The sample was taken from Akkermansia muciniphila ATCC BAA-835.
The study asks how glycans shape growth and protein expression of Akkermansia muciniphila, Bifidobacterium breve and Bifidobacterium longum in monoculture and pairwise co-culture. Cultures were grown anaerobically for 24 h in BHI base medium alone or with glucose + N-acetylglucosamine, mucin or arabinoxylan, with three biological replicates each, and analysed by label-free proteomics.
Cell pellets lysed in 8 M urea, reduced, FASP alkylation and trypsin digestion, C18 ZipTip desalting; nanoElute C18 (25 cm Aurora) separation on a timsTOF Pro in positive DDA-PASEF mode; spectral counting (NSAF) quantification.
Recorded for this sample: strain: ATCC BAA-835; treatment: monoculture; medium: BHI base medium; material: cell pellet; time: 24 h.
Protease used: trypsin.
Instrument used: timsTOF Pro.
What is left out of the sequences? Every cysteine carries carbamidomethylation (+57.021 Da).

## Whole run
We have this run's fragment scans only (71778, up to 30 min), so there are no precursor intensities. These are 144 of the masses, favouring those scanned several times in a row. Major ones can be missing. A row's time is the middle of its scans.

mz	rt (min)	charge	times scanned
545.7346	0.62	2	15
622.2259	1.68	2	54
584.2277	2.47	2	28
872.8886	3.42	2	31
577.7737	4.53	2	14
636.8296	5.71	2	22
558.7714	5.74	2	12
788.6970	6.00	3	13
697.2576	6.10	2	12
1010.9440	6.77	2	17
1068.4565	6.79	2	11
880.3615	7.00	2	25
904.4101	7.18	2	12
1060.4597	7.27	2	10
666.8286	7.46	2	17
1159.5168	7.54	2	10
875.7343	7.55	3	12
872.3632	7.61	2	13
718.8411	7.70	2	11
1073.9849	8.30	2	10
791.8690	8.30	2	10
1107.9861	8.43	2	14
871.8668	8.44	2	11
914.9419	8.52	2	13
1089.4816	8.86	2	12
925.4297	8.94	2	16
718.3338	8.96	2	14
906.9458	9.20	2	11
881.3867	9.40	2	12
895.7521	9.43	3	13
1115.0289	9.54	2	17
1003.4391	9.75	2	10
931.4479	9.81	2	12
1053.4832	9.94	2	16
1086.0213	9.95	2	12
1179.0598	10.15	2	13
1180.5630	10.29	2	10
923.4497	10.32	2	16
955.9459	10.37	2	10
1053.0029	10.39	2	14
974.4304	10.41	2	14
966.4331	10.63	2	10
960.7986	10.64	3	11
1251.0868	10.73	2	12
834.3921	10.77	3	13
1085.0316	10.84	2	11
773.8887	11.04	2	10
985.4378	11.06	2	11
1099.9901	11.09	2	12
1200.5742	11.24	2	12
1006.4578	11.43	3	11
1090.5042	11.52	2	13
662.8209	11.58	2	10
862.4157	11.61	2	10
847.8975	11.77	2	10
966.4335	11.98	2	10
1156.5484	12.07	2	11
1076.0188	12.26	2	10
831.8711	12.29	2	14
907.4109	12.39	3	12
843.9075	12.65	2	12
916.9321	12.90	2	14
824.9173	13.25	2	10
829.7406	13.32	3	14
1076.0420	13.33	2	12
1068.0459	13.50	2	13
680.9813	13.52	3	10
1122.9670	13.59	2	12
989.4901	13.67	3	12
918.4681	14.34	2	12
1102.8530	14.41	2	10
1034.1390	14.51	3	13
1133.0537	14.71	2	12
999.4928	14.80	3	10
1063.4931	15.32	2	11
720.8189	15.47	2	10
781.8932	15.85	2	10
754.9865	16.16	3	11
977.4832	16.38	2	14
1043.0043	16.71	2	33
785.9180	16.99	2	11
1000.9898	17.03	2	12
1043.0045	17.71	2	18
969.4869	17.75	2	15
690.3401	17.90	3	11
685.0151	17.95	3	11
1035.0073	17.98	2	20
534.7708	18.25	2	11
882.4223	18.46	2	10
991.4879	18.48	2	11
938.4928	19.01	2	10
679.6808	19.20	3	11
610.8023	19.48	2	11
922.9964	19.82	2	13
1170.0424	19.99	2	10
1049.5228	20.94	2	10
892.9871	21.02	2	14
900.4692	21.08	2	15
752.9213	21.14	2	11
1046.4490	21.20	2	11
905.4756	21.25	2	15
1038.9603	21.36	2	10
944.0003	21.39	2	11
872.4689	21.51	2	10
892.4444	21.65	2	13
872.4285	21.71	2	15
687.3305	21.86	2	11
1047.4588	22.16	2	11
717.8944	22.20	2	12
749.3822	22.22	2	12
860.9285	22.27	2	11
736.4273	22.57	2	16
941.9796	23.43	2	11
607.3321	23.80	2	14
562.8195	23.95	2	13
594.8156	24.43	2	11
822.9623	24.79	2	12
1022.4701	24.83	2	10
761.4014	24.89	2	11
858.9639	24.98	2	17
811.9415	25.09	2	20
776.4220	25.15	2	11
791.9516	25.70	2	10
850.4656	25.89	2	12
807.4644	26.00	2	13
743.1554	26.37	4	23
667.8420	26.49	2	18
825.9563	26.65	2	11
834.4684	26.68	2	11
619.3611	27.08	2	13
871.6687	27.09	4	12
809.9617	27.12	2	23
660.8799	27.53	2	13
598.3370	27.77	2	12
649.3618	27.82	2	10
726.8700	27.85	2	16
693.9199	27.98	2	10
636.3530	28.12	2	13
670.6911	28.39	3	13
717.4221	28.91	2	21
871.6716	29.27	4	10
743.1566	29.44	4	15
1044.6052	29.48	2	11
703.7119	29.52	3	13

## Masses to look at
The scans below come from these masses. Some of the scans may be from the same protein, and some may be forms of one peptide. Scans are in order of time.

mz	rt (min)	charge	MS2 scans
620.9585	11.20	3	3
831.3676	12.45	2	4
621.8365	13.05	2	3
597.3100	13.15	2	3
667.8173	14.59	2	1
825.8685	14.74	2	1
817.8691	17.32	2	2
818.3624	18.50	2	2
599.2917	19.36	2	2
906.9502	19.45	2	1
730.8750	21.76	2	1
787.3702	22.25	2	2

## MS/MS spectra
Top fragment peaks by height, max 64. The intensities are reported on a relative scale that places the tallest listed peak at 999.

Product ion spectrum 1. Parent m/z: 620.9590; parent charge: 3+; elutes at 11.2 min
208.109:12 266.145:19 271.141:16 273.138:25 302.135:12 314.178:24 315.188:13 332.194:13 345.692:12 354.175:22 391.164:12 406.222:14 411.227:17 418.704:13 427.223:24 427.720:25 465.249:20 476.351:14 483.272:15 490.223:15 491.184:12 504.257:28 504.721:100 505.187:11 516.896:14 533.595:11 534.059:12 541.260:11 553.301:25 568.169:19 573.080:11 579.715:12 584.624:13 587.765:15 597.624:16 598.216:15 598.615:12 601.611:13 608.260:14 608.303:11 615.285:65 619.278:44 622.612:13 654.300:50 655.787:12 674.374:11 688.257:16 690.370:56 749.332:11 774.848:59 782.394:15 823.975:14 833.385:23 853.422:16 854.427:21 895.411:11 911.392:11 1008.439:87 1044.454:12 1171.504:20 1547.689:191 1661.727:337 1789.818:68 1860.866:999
Assignment: AKNPAAHYPYEN[Deamidated]GGGWK - 0.98
Source protein: Peptidase M43 pregnancy-associated plasma-A domain-containing protein (Amuc_1119, B2UR60)
Fragment assignments: 314.178 b_3, 345.692 b_7++, 354.175 int(NPAA), 411.227 b_4, 418.704 b_8-NH3++, 427.223 b_8++, 465.249 b_5-NH3, 504.257 y_5, 504.721 y_9++, 505.187 int(PYEN[Deamidated]), 553.301 b_6, 615.285 parent-NH3+++, 619.278 y_6, 690.370 b_7, 853.422 b_8, 895.411 y_16++, 911.392 y_8, 1008.439 y_9, 1171.504 y_10, 1547.689 y_14, 1661.727 y_15, 1789.818 y_16, 1860.866 parent

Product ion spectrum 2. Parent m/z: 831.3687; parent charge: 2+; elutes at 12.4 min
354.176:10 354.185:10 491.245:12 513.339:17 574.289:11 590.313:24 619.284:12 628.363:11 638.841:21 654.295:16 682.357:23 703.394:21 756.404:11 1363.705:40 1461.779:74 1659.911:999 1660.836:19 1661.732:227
Assignment: not identified

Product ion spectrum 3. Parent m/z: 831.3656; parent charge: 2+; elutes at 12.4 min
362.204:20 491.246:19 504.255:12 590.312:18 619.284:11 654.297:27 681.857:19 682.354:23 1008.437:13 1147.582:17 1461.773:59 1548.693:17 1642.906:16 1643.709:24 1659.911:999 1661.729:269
Against scan 1, the neutral mass is about 199.14 Da lighter. The peaks in common include scan 1's y_5, y_6 and y_9. Shifted by that mass: scan 1's b_8 to 654.297 (b_6 here).
Assignment: NPAAHYPYEN[Deamidated]GGGWK - 0.50
Source protein: Peptidase M43 pregnancy-associated plasma-A domain-containing protein (Amuc_1119, B2UR60), if the peptide is right
Fragment assignments: 504.255 y_5, 619.284 y_6, 654.297 b_6, 1008.437 y_9, 1661.729 parent

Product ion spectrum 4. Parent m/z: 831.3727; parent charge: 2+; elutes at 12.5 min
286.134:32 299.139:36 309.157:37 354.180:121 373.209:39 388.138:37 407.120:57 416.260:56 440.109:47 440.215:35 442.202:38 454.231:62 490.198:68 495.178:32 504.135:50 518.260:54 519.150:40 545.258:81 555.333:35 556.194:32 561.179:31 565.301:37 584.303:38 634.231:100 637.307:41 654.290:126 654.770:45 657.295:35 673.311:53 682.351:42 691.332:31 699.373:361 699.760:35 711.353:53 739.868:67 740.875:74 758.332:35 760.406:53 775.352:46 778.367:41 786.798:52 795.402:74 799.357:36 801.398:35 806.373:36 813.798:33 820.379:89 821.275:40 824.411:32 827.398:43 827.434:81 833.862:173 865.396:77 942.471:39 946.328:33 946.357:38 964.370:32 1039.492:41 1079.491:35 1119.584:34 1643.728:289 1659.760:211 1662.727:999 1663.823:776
Assignment: none found

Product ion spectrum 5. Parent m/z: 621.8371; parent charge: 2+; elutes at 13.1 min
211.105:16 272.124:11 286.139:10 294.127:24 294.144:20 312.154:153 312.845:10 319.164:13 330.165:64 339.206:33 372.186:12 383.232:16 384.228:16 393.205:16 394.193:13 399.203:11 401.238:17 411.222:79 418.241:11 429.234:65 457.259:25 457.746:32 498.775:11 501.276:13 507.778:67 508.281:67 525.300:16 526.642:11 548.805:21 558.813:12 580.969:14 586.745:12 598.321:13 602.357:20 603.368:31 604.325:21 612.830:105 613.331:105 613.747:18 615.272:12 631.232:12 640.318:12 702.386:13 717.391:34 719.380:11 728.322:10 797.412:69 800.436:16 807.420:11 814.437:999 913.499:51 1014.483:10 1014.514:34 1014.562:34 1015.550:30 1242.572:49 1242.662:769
Assignment: EVTVPDALKDR - 0.99
Source protein: Peptidase M43 pregnancy-associated plasma-A domain-containing protein (Amuc_1119, B2UR60)
Fragment assignments: 211.105 b_2-H2O, 312.154 b_3-H2O, 330.165 b_3, 401.238 a_4, 411.222 b_4-H2O, 418.241 y_3, 429.234 b_4, 457.259 y_8++, 498.775 y_9-H2O++, 507.778 y_9++, 508.281 b_5-H2O, 525.300 int(PDALK), 548.805 y_10-NH3++, 602.357 y_5, 612.830 parent-H2O++, 613.331 parent-NH3++, 717.391 y_6, 797.412 y_7-NH3, 807.420 b_8-H2O, 814.437 y_7, 913.499 y_8, 1014.562 y_9, 1242.662 parent

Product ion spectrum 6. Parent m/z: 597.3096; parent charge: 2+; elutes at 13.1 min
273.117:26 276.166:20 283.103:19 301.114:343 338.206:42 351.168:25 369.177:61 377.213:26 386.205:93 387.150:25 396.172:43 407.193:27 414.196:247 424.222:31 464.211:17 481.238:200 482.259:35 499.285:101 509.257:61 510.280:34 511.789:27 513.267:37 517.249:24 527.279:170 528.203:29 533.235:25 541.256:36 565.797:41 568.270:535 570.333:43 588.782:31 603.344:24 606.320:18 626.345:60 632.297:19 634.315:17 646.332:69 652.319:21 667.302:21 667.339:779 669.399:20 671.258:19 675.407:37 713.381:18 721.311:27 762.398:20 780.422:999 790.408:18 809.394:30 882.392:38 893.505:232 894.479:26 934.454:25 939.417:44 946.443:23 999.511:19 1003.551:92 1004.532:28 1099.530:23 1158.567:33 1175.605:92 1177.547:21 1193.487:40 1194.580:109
Assignment: GDQILVSGNYK - 0.99
Source protein: Peptidase M43 pregnancy-associated plasma-A domain-containing protein (Amuc_1119, B2UR60)
Fragment assignments: 273.117 a_3, 283.103 b_3-H2O, 301.114 b_3, 407.193 y_3-NH3, 414.196 b_4, 424.222 y_3, 464.211 y_4-NH3, 481.238 y_4, 499.285 a_5, 527.279 b_5, 568.270 y_5, 626.345 b_6, 667.339 y_6, 713.381 b_7, 780.422 y_7, 893.505 y_8, 1003.551 y_9-H2O, 1004.532 y_9-NH3

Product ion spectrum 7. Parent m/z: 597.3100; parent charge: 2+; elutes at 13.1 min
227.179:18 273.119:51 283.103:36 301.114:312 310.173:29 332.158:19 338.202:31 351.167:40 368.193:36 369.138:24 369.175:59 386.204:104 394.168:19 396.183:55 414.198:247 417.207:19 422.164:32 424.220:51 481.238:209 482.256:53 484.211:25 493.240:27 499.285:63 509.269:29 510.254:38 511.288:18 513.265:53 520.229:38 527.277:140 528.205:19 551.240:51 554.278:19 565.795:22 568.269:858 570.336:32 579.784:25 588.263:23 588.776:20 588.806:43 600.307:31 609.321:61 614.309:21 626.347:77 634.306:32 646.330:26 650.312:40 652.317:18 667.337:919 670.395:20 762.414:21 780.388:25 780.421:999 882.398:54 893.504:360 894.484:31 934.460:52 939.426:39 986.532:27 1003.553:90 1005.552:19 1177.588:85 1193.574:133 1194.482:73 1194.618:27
Same precursor as scan 6 and at about the same time. Recurring here: scan 6's b_5, b_6, y_3, y_4, y_5, y_6, y_7 and y_8.
Assignment: GDQILVSGNYK - 0.99
Source protein: Peptidase M43 pregnancy-associated plasma-A domain-containing protein (Amuc_1119, B2UR60)
Fragment assignments: 273.119 a_3, 283.103 b_3-H2O, 301.114 b_3, 310.173 y_2, 386.204 a_4, 396.183 b_4-H2O, 414.198 b_4, 422.164 int(SGNY), 424.220 y_3, 481.238 y_4, 499.285 a_5, 509.269 b_5-H2O, 510.254 b_5-NH3, 511.288 y_9++, 527.277 b_5, 551.240 y_5-NH3, 568.269 y_5, 609.321 b_6-NH3, 626.347 b_6, 650.312 y_6-NH3, 667.337 y_6, 762.414 y_7-H2O, 780.421 y_7, 893.504 y_8, 1003.553 y_9-H2O

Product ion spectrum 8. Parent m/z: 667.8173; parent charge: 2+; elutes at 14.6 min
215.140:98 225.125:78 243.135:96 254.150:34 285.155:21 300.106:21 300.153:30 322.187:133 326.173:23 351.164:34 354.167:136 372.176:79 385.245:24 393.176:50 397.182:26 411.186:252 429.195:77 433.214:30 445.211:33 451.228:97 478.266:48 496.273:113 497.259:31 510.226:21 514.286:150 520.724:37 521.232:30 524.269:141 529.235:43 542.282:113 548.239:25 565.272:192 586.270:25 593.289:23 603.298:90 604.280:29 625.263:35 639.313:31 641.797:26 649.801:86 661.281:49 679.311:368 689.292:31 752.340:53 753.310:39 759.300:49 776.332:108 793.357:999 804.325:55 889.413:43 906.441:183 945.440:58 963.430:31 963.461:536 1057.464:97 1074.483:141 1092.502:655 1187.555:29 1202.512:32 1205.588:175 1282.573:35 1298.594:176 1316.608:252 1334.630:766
Assignment: ELEGLNNNEFR - 0.99
Source protein: Peptidase M43 pregnancy-associated plasma-A domain-containing protein (Amuc_1119, B2UR60)
Fragment assignments: 215.140 a_2, 225.125 b_2-H2O, 243.135 b_2, 285.155 int(GLN), 300.153 int(LEG), 322.187 y_2, 354.167 b_3-H2O, 372.176 b_3, 397.182 y_6++, 411.186 b_4-H2O, 429.195 b_4, 433.214 y_3-H2O, 445.211 y_7-NH3++, 451.228 y_3, 514.286 a_5, 524.269 b_5-H2O, 542.282 b_5, 565.272 y_4, 603.298 y_10++, 679.311 y_5, 776.332 y_6-NH3, 793.357 y_6, 889.413 y_7-NH3, 906.441 y_7, 963.461 y_8, 1092.502 y_9, 1205.588 y_10, 1334.630 parent

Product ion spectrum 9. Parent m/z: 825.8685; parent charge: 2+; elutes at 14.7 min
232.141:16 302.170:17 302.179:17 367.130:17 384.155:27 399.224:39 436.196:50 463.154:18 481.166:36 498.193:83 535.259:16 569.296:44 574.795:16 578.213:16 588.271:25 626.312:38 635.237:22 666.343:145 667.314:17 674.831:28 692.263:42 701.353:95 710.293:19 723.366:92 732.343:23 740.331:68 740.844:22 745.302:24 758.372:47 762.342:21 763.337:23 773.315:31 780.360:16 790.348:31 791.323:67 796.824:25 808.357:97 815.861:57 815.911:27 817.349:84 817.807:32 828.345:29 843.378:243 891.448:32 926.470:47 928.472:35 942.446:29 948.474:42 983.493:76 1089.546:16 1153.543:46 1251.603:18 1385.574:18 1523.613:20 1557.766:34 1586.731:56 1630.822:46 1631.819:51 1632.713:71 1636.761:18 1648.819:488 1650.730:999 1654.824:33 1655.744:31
Assignment: NGPDNPGGVPFYGM[Oxidation]GR - 0.90
Source protein: Peptidase M43 pregnancy-associated plasma-A domain-containing protein (Amuc_1119, B2UR60)
Fragment assignments: 232.141 y_2, 436.196 y_4, 481.166 b_5-NH3, 498.193 b_5, 535.259 y_5-CH4SO, 578.213 b_6-NH3, 635.237 b_7-NH3, 692.263 b_8-NH3, 740.331 y_14++, 780.360 a_9, 790.348 b_9-H2O, 791.323 b_9-NH3, 808.357 b_9, 817.349 parent-NH3++, 843.378 y_7, 942.446 y_8, 1089.546 y_11-CH4SO, 1153.543 y_11, 1650.730 parent

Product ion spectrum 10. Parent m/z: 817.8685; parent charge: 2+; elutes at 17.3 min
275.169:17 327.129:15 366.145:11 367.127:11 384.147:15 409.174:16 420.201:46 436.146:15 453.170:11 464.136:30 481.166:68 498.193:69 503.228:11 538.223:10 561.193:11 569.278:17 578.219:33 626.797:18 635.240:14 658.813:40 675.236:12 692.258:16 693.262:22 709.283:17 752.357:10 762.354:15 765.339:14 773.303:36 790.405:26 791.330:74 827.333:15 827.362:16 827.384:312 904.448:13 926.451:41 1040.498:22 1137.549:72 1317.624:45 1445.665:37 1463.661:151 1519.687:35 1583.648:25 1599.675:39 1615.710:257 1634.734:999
Compared with scan 9, this peptide measures about 16.00 Da lighter. Recurring here: scan 9's b_5. Moved by the same mass: that scan's y_4 to 420.201, y_7 to 827.384, y_8 to 926.451, y_11 to 1137.549.
Assignment: NGPDNPGGVPFYGMGR - 0.90
Source protein: Peptidase M43 pregnancy-associated plasma-A domain-containing protein (Amuc_1119, B2UR60)
Fragment assignments: 327.129 int(PDN), 366.145 b_4-H2O, 367.127 b_4-NH3, 384.147 b_4, 420.201 y_4, 481.166 b_5-NH3, 498.193 b_5, 538.223 int(PDNPGG), 569.278 y_11++, 578.219 b_6-NH3, 635.240 b_7-NH3, 692.258 b_8-NH3, 709.283 b_8, 791.330 b_9-NH3, 827.384 y_7, 926.451 y_8, 1040.498 y_10, 1137.549 y_11, 1445.665 y_14-H2O, 1463.661 y_14, 1634.734 parent

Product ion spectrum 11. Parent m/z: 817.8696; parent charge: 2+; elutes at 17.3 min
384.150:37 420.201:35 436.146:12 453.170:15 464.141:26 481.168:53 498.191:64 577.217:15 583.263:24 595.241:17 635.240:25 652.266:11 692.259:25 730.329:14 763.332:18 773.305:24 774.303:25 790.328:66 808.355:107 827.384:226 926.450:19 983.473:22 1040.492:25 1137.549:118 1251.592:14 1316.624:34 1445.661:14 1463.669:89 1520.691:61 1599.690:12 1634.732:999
The same precursor as scan 10 and at about the same time. The peaks in common include that scan's b_4, b_5, y_4, y_7, y_8, y_10, y_11 and y_14.
Assignment: NGPDNPGGVPFYGMGR - 0.99
Source protein: Peptidase M43 pregnancy-associated plasma-A domain-containing protein (Amuc_1119, B2UR60)
Fragment assignments: 384.150 b_4, 420.201 y_4, 481.168 b_5-NH3, 498.191 b_5, 583.263 y_5, 595.241 b_6, 635.240 b_7-NH3, 652.266 b_7, 692.259 b_8-NH3, 730.329 y_6, 808.355 b_9, 827.384 y_7, 926.450 y_8, 983.473 y_9, 1040.492 y_10, 1137.549 y_11, 1251.592 y_12, 1445.661 y_14-H2O, 1463.669 y_14, 1520.691 y_15, 1634.732 parent

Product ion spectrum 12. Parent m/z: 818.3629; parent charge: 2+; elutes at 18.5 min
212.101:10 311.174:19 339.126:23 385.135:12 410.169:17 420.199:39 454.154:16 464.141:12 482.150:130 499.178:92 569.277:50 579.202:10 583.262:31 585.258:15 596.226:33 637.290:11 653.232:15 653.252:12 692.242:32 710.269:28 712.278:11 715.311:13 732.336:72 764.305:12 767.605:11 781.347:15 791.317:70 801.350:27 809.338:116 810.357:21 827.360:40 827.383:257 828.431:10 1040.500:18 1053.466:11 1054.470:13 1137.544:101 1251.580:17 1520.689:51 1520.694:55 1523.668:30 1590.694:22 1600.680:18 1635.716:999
Relative to scan 11, this peptide measures about 0.99 Da heavier. The peaks in common include that scan's y_4, y_5, y_7, y_10, y_11, y_12 and y_15. Shifted by that mass: scan 11's b_4 to 385.135, b_5 to 499.178, b_6 to 596.226, b_7 to 653.252, b_9 to 809.338.
Assignment: N[Deamidated]GPDNPGGVPFYGMGR - 0.99
Source protein: Peptidase M43 pregnancy-associated plasma-A domain-containing protein (Amuc_1119, B2UR60)
Fragment assignments: 212.101 int(NP), 385.135 b_4, 420.199 y_4, 482.150 b_5-NH3, 499.178 b_5, 569.277 y_11++, 579.202 b_6-NH3, 583.262 y_5, 596.226 b_6, 653.252 b_7, 710.269 b_8, 732.336 y_14++, 781.347 a_9, 791.317 b_9-H2O, 809.338 b_9, 810.357 y_7-NH3, 827.383 y_7, 1040.500 y_10, 1053.466 b_11, 1054.470 b_11 iso1, 1137.544 y_11, 1251.580 y_12, 1520.694 y_15, 1635.716 parent

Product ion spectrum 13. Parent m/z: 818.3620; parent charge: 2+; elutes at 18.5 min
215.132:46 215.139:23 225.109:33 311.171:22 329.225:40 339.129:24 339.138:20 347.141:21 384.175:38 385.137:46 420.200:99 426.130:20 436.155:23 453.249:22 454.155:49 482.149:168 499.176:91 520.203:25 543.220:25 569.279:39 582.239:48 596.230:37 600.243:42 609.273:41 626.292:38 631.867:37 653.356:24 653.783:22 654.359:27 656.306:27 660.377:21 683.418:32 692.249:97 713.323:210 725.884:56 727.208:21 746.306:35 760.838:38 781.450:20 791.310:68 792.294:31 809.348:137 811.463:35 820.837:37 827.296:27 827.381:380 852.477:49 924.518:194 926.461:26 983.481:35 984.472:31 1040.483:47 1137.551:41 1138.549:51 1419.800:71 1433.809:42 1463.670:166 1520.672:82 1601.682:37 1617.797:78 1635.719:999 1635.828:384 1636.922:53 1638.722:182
Same precursor as scan 12 and at about the same time. Shared peaks include scan 12's b_6, b_9, y_4, y_7, y_10, y_11, y_11++ and y_15.
Assignment: N[Deamidated]GPDNPGGVPFYGMGR - 0.98
Source protein: Peptidase M43 pregnancy-associated plasma-A domain-containing protein (Amuc_1119, B2UR60)
Fragment assignments: 311.171 int(PGGV), 385.137 b_4, 420.200 y_4, 482.149 b_5-NH3, 499.176 b_5, 569.279 y_11++, 596.230 b_6, 626.292 y_12++, 760.838 y_15++, 809.348 b_9, 827.381 y_7, 926.461 y_8, 983.481 y_9, 1040.483 y_10, 1137.551 y_11, 1138.549 y_11 iso1, 1463.670 y_14, 1520.672 y_15, 1635.719 parent

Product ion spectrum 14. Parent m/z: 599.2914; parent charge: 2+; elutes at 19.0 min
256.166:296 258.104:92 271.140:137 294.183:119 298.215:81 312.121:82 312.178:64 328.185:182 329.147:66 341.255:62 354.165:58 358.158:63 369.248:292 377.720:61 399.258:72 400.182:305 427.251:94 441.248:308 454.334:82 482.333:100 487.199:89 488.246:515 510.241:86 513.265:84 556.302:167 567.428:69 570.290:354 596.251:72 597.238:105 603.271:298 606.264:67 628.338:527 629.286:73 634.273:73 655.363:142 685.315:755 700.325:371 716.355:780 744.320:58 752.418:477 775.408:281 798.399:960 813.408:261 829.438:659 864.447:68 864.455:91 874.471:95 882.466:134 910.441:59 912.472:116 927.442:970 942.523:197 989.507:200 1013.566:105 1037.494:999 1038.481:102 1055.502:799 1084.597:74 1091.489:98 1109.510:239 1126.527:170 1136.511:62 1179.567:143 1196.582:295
Assignment: AAQELDEFFK - 0.99
Source protein: Peptidase M43 pregnancy-associated plasma-A domain-containing protein (Amuc_1119, B2UR60)
Fragment assignments: 271.140 b_3, 294.183 y_2, 329.147 int(AQE), 358.158 int(ELD), 400.182 b_4, 441.248 y_3, 487.199 int(ELDE), 513.265 b_5, 570.290 y_4, 685.315 y_5, 798.399 y_6, 927.442 y_7, 1037.494 y_8-H2O, 1038.481 y_8-NH3, 1055.502 y_8, 1109.510 y_9-NH3, 1126.527 y_9
Probable second peptide in the scan: IAAILLDPESR (2+, m/z 599.35): 256.166 b_3, 369.248 b_4, 482.333 b_5, 488.246 y_4, 603.271 y_5, 716.355 y_6, 829.438 y_7, 942.523 y_8, 1013.566 y_9, 1084.597 y_10

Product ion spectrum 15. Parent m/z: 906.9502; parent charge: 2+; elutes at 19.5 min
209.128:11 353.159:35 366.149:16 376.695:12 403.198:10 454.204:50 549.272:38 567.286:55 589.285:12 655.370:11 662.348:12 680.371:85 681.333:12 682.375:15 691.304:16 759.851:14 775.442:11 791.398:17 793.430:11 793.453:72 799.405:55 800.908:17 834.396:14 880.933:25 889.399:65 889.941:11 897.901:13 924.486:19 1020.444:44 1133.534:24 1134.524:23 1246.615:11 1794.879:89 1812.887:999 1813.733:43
Assignment: SQHTLIIMPTWNDEK - 0.99
Source protein: Peptidase M43 pregnancy-associated plasma-A domain-containing protein (Amuc_1119, B2UR60)
Fragment assignments: 353.159 b_3, 454.204 b_4, 549.272 b_5-H2O, 567.286 b_5, 680.371 b_6, 691.304 y_5, 775.442 b_7-H2O, 793.453 b_7, 799.405 y_13++, 889.399 y_7, 924.486 b_8, 1020.444 y_8, 1133.534 y_9, 1246.615 y_10, 1812.887 parent

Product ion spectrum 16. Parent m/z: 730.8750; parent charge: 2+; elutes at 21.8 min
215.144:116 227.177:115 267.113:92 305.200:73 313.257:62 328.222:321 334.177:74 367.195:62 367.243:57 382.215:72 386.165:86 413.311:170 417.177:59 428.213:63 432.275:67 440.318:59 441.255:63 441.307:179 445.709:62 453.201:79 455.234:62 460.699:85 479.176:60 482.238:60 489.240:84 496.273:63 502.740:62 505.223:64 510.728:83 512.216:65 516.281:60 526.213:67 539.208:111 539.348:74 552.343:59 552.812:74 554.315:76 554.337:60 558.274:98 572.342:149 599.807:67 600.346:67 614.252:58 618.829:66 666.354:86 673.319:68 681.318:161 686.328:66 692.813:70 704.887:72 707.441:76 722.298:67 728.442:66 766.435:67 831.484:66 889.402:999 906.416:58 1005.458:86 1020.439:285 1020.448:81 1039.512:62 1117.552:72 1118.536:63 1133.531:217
Compared with scan 15, this peptide measures about 352.15 Da lighter. Recurring here: that scan's y_7, y_8 and y_9. Shifted by that mass: that scan's b_6 to 328.222 (b_3 here), b_7 to 441.307 (b_4 here), b_8 to 572.342 (b_5 here).
Assignment: TLIIMPTWNDEK - 0.70
Source protein: Peptidase M43 pregnancy-associated plasma-A domain-containing protein (Amuc_1119, B2UR60), if the peptide is right
Fragment assignments: 328.222 b_3, 413.311 a_4, 441.307 b_4, 505.223 y_4, 510.728 y_8++, 554.337 b_5-H2O, 558.274 y_9-H2O++, 572.342 b_5, 614.252 int(PTWND), 889.402 y_7, 1020.448 y_8, 1133.531 y_9

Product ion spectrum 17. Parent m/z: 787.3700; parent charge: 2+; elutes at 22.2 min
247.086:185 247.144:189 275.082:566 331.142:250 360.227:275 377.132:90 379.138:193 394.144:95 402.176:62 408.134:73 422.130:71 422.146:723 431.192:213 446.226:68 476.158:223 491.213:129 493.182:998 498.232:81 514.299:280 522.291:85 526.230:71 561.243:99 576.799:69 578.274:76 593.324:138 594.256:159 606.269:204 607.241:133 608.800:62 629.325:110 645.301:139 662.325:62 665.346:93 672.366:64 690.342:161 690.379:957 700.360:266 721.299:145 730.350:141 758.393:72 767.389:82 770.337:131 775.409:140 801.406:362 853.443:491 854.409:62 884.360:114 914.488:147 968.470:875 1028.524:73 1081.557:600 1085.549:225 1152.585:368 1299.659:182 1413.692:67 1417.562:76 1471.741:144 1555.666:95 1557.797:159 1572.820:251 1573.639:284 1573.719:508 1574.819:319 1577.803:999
Assignment: NCFALDYPAFDIK - 0.99
Source protein: Peptidase M43 pregnancy-associated plasma-A domain-containing protein (Amuc_1119, B2UR60)
Fragment assignments: 247.086 a_2, 275.082 b_2, 422.146 b_3, 431.192 int(PAFD), 476.158 b_4-NH3, 493.182 b_4, 522.291 y_4, 576.799 y_10++, 578.274 a_5, 593.324 y_5, 606.269 b_5, 672.366 y_6-H2O, 690.379 y_6, 721.299 b_6, 730.350 y_12++, 853.443 y_7, 884.360 b_7, 968.470 y_8, 1081.557 y_9, 1152.585 y_10, 1299.659 y_11

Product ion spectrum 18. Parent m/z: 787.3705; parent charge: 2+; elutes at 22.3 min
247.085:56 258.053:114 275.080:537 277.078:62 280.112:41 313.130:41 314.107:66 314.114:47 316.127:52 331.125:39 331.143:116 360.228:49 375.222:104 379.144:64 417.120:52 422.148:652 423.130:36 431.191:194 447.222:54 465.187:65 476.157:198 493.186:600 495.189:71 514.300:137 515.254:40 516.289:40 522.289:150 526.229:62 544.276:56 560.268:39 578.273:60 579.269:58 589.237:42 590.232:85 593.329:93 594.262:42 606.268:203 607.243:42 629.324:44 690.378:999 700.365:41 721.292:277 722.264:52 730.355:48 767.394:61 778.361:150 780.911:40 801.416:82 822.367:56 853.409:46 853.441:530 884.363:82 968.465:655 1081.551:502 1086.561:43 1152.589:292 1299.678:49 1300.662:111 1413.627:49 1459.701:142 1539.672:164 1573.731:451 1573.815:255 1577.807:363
The same precursor as scan 17 and at about the same time. Recurring here: scan 17's y_5, y_6, y_7, y_8, y_9, y_10, y_11 and y_12++.
Assignment: NCFALDYPAFDIK - 0.99
Source protein: Peptidase M43 pregnancy-associated plasma-A domain-containing protein (Amuc_1119, B2UR60)
Fragment assignments: 247.085 a_2, 258.053 b_2-NH3, 275.080 b_2, 375.222 y_3, 379.144 int(CFA), 422.148 b_3, 431.191 int(PAFD), 447.222 int(FALD), 465.187 a_4, 476.157 b_4-NH3, 493.186 b_4, 522.289 y_4, 544.276 int(PAFDI), 578.273 a_5, 589.237 b_5-NH3, 593.329 y_5, 606.268 b_5, 690.378 y_6, 721.292 b_6, 730.355 y_12++, 778.361 parent-H2O++, 853.441 y_7, 884.363 b_7, 968.465 y_8, 1081.551 y_9, 1152.589 y_10, 1299.678 y_11, 1459.701 y_12, 1573.731 parent

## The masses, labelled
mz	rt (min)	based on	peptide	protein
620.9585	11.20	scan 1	AKNPAAHYPYEN[Deamidated]GGGWK	Peptidase M43 pregnancy-associated plasma-A domain-containing protein (B2UR60)
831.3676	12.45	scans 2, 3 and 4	NPAAHYPYEN[Deamidated]GGGWK (uncertain)	Peptidase M43 pregnancy-associated plasma-A domain-containing protein (B2UR60), if the peptide is right
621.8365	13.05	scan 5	EVTVPDALKDR	Peptidase M43 pregnancy-associated plasma-A domain-containing protein (B2UR60)
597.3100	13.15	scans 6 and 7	GDQILVSGNYK	Peptidase M43 pregnancy-associated plasma-A domain-containing protein (B2UR60)
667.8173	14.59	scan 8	ELEGLNNNEFR	Peptidase M43 pregnancy-associated plasma-A domain-containing protein (B2UR60)
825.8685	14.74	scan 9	NGPDNPGGVPFYGM[Oxidation]GR	Peptidase M43 pregnancy-associated plasma-A domain-containing protein (B2UR60)
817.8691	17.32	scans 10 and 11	NGPDNPGGVPFYGMGR	Peptidase M43 pregnancy-associated plasma-A domain-containing protein (B2UR60)
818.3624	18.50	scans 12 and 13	N[Deamidated]GPDNPGGVPFYGMGR	Peptidase M43 pregnancy-associated plasma-A domain-containing protein (B2UR60)
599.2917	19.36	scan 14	AAQELDEFFK	Peptidase M43 pregnancy-associated plasma-A domain-containing protein (B2UR60)
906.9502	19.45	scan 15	SQHTLIIMPTWNDEK	Peptidase M43 pregnancy-associated plasma-A domain-containing protein (B2UR60)
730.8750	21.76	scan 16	TLIIMPTWNDEK (uncertain)	Peptidase M43 pregnancy-associated plasma-A domain-containing protein (B2UR60), if the peptide is right
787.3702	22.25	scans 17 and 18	NCFALDYPAFDIK	Peptidase M43 pregnancy-associated plasma-A domain-containing protein (B2UR60)

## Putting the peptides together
- Scans 1, 5, 6, 7, 8, 9, 10, 11, 12, 13, 14, 15, 17 and 18: 8 peptides of Peptidase M43 pregnancy-associated plasma-A domain-containing protein (Amuc_1119, B2UR60). These scans cover residues 25-35, 107-133, 141-184, 285-295 and 342-352 of its 385 residues. Scans 3 and 16 may belong here too.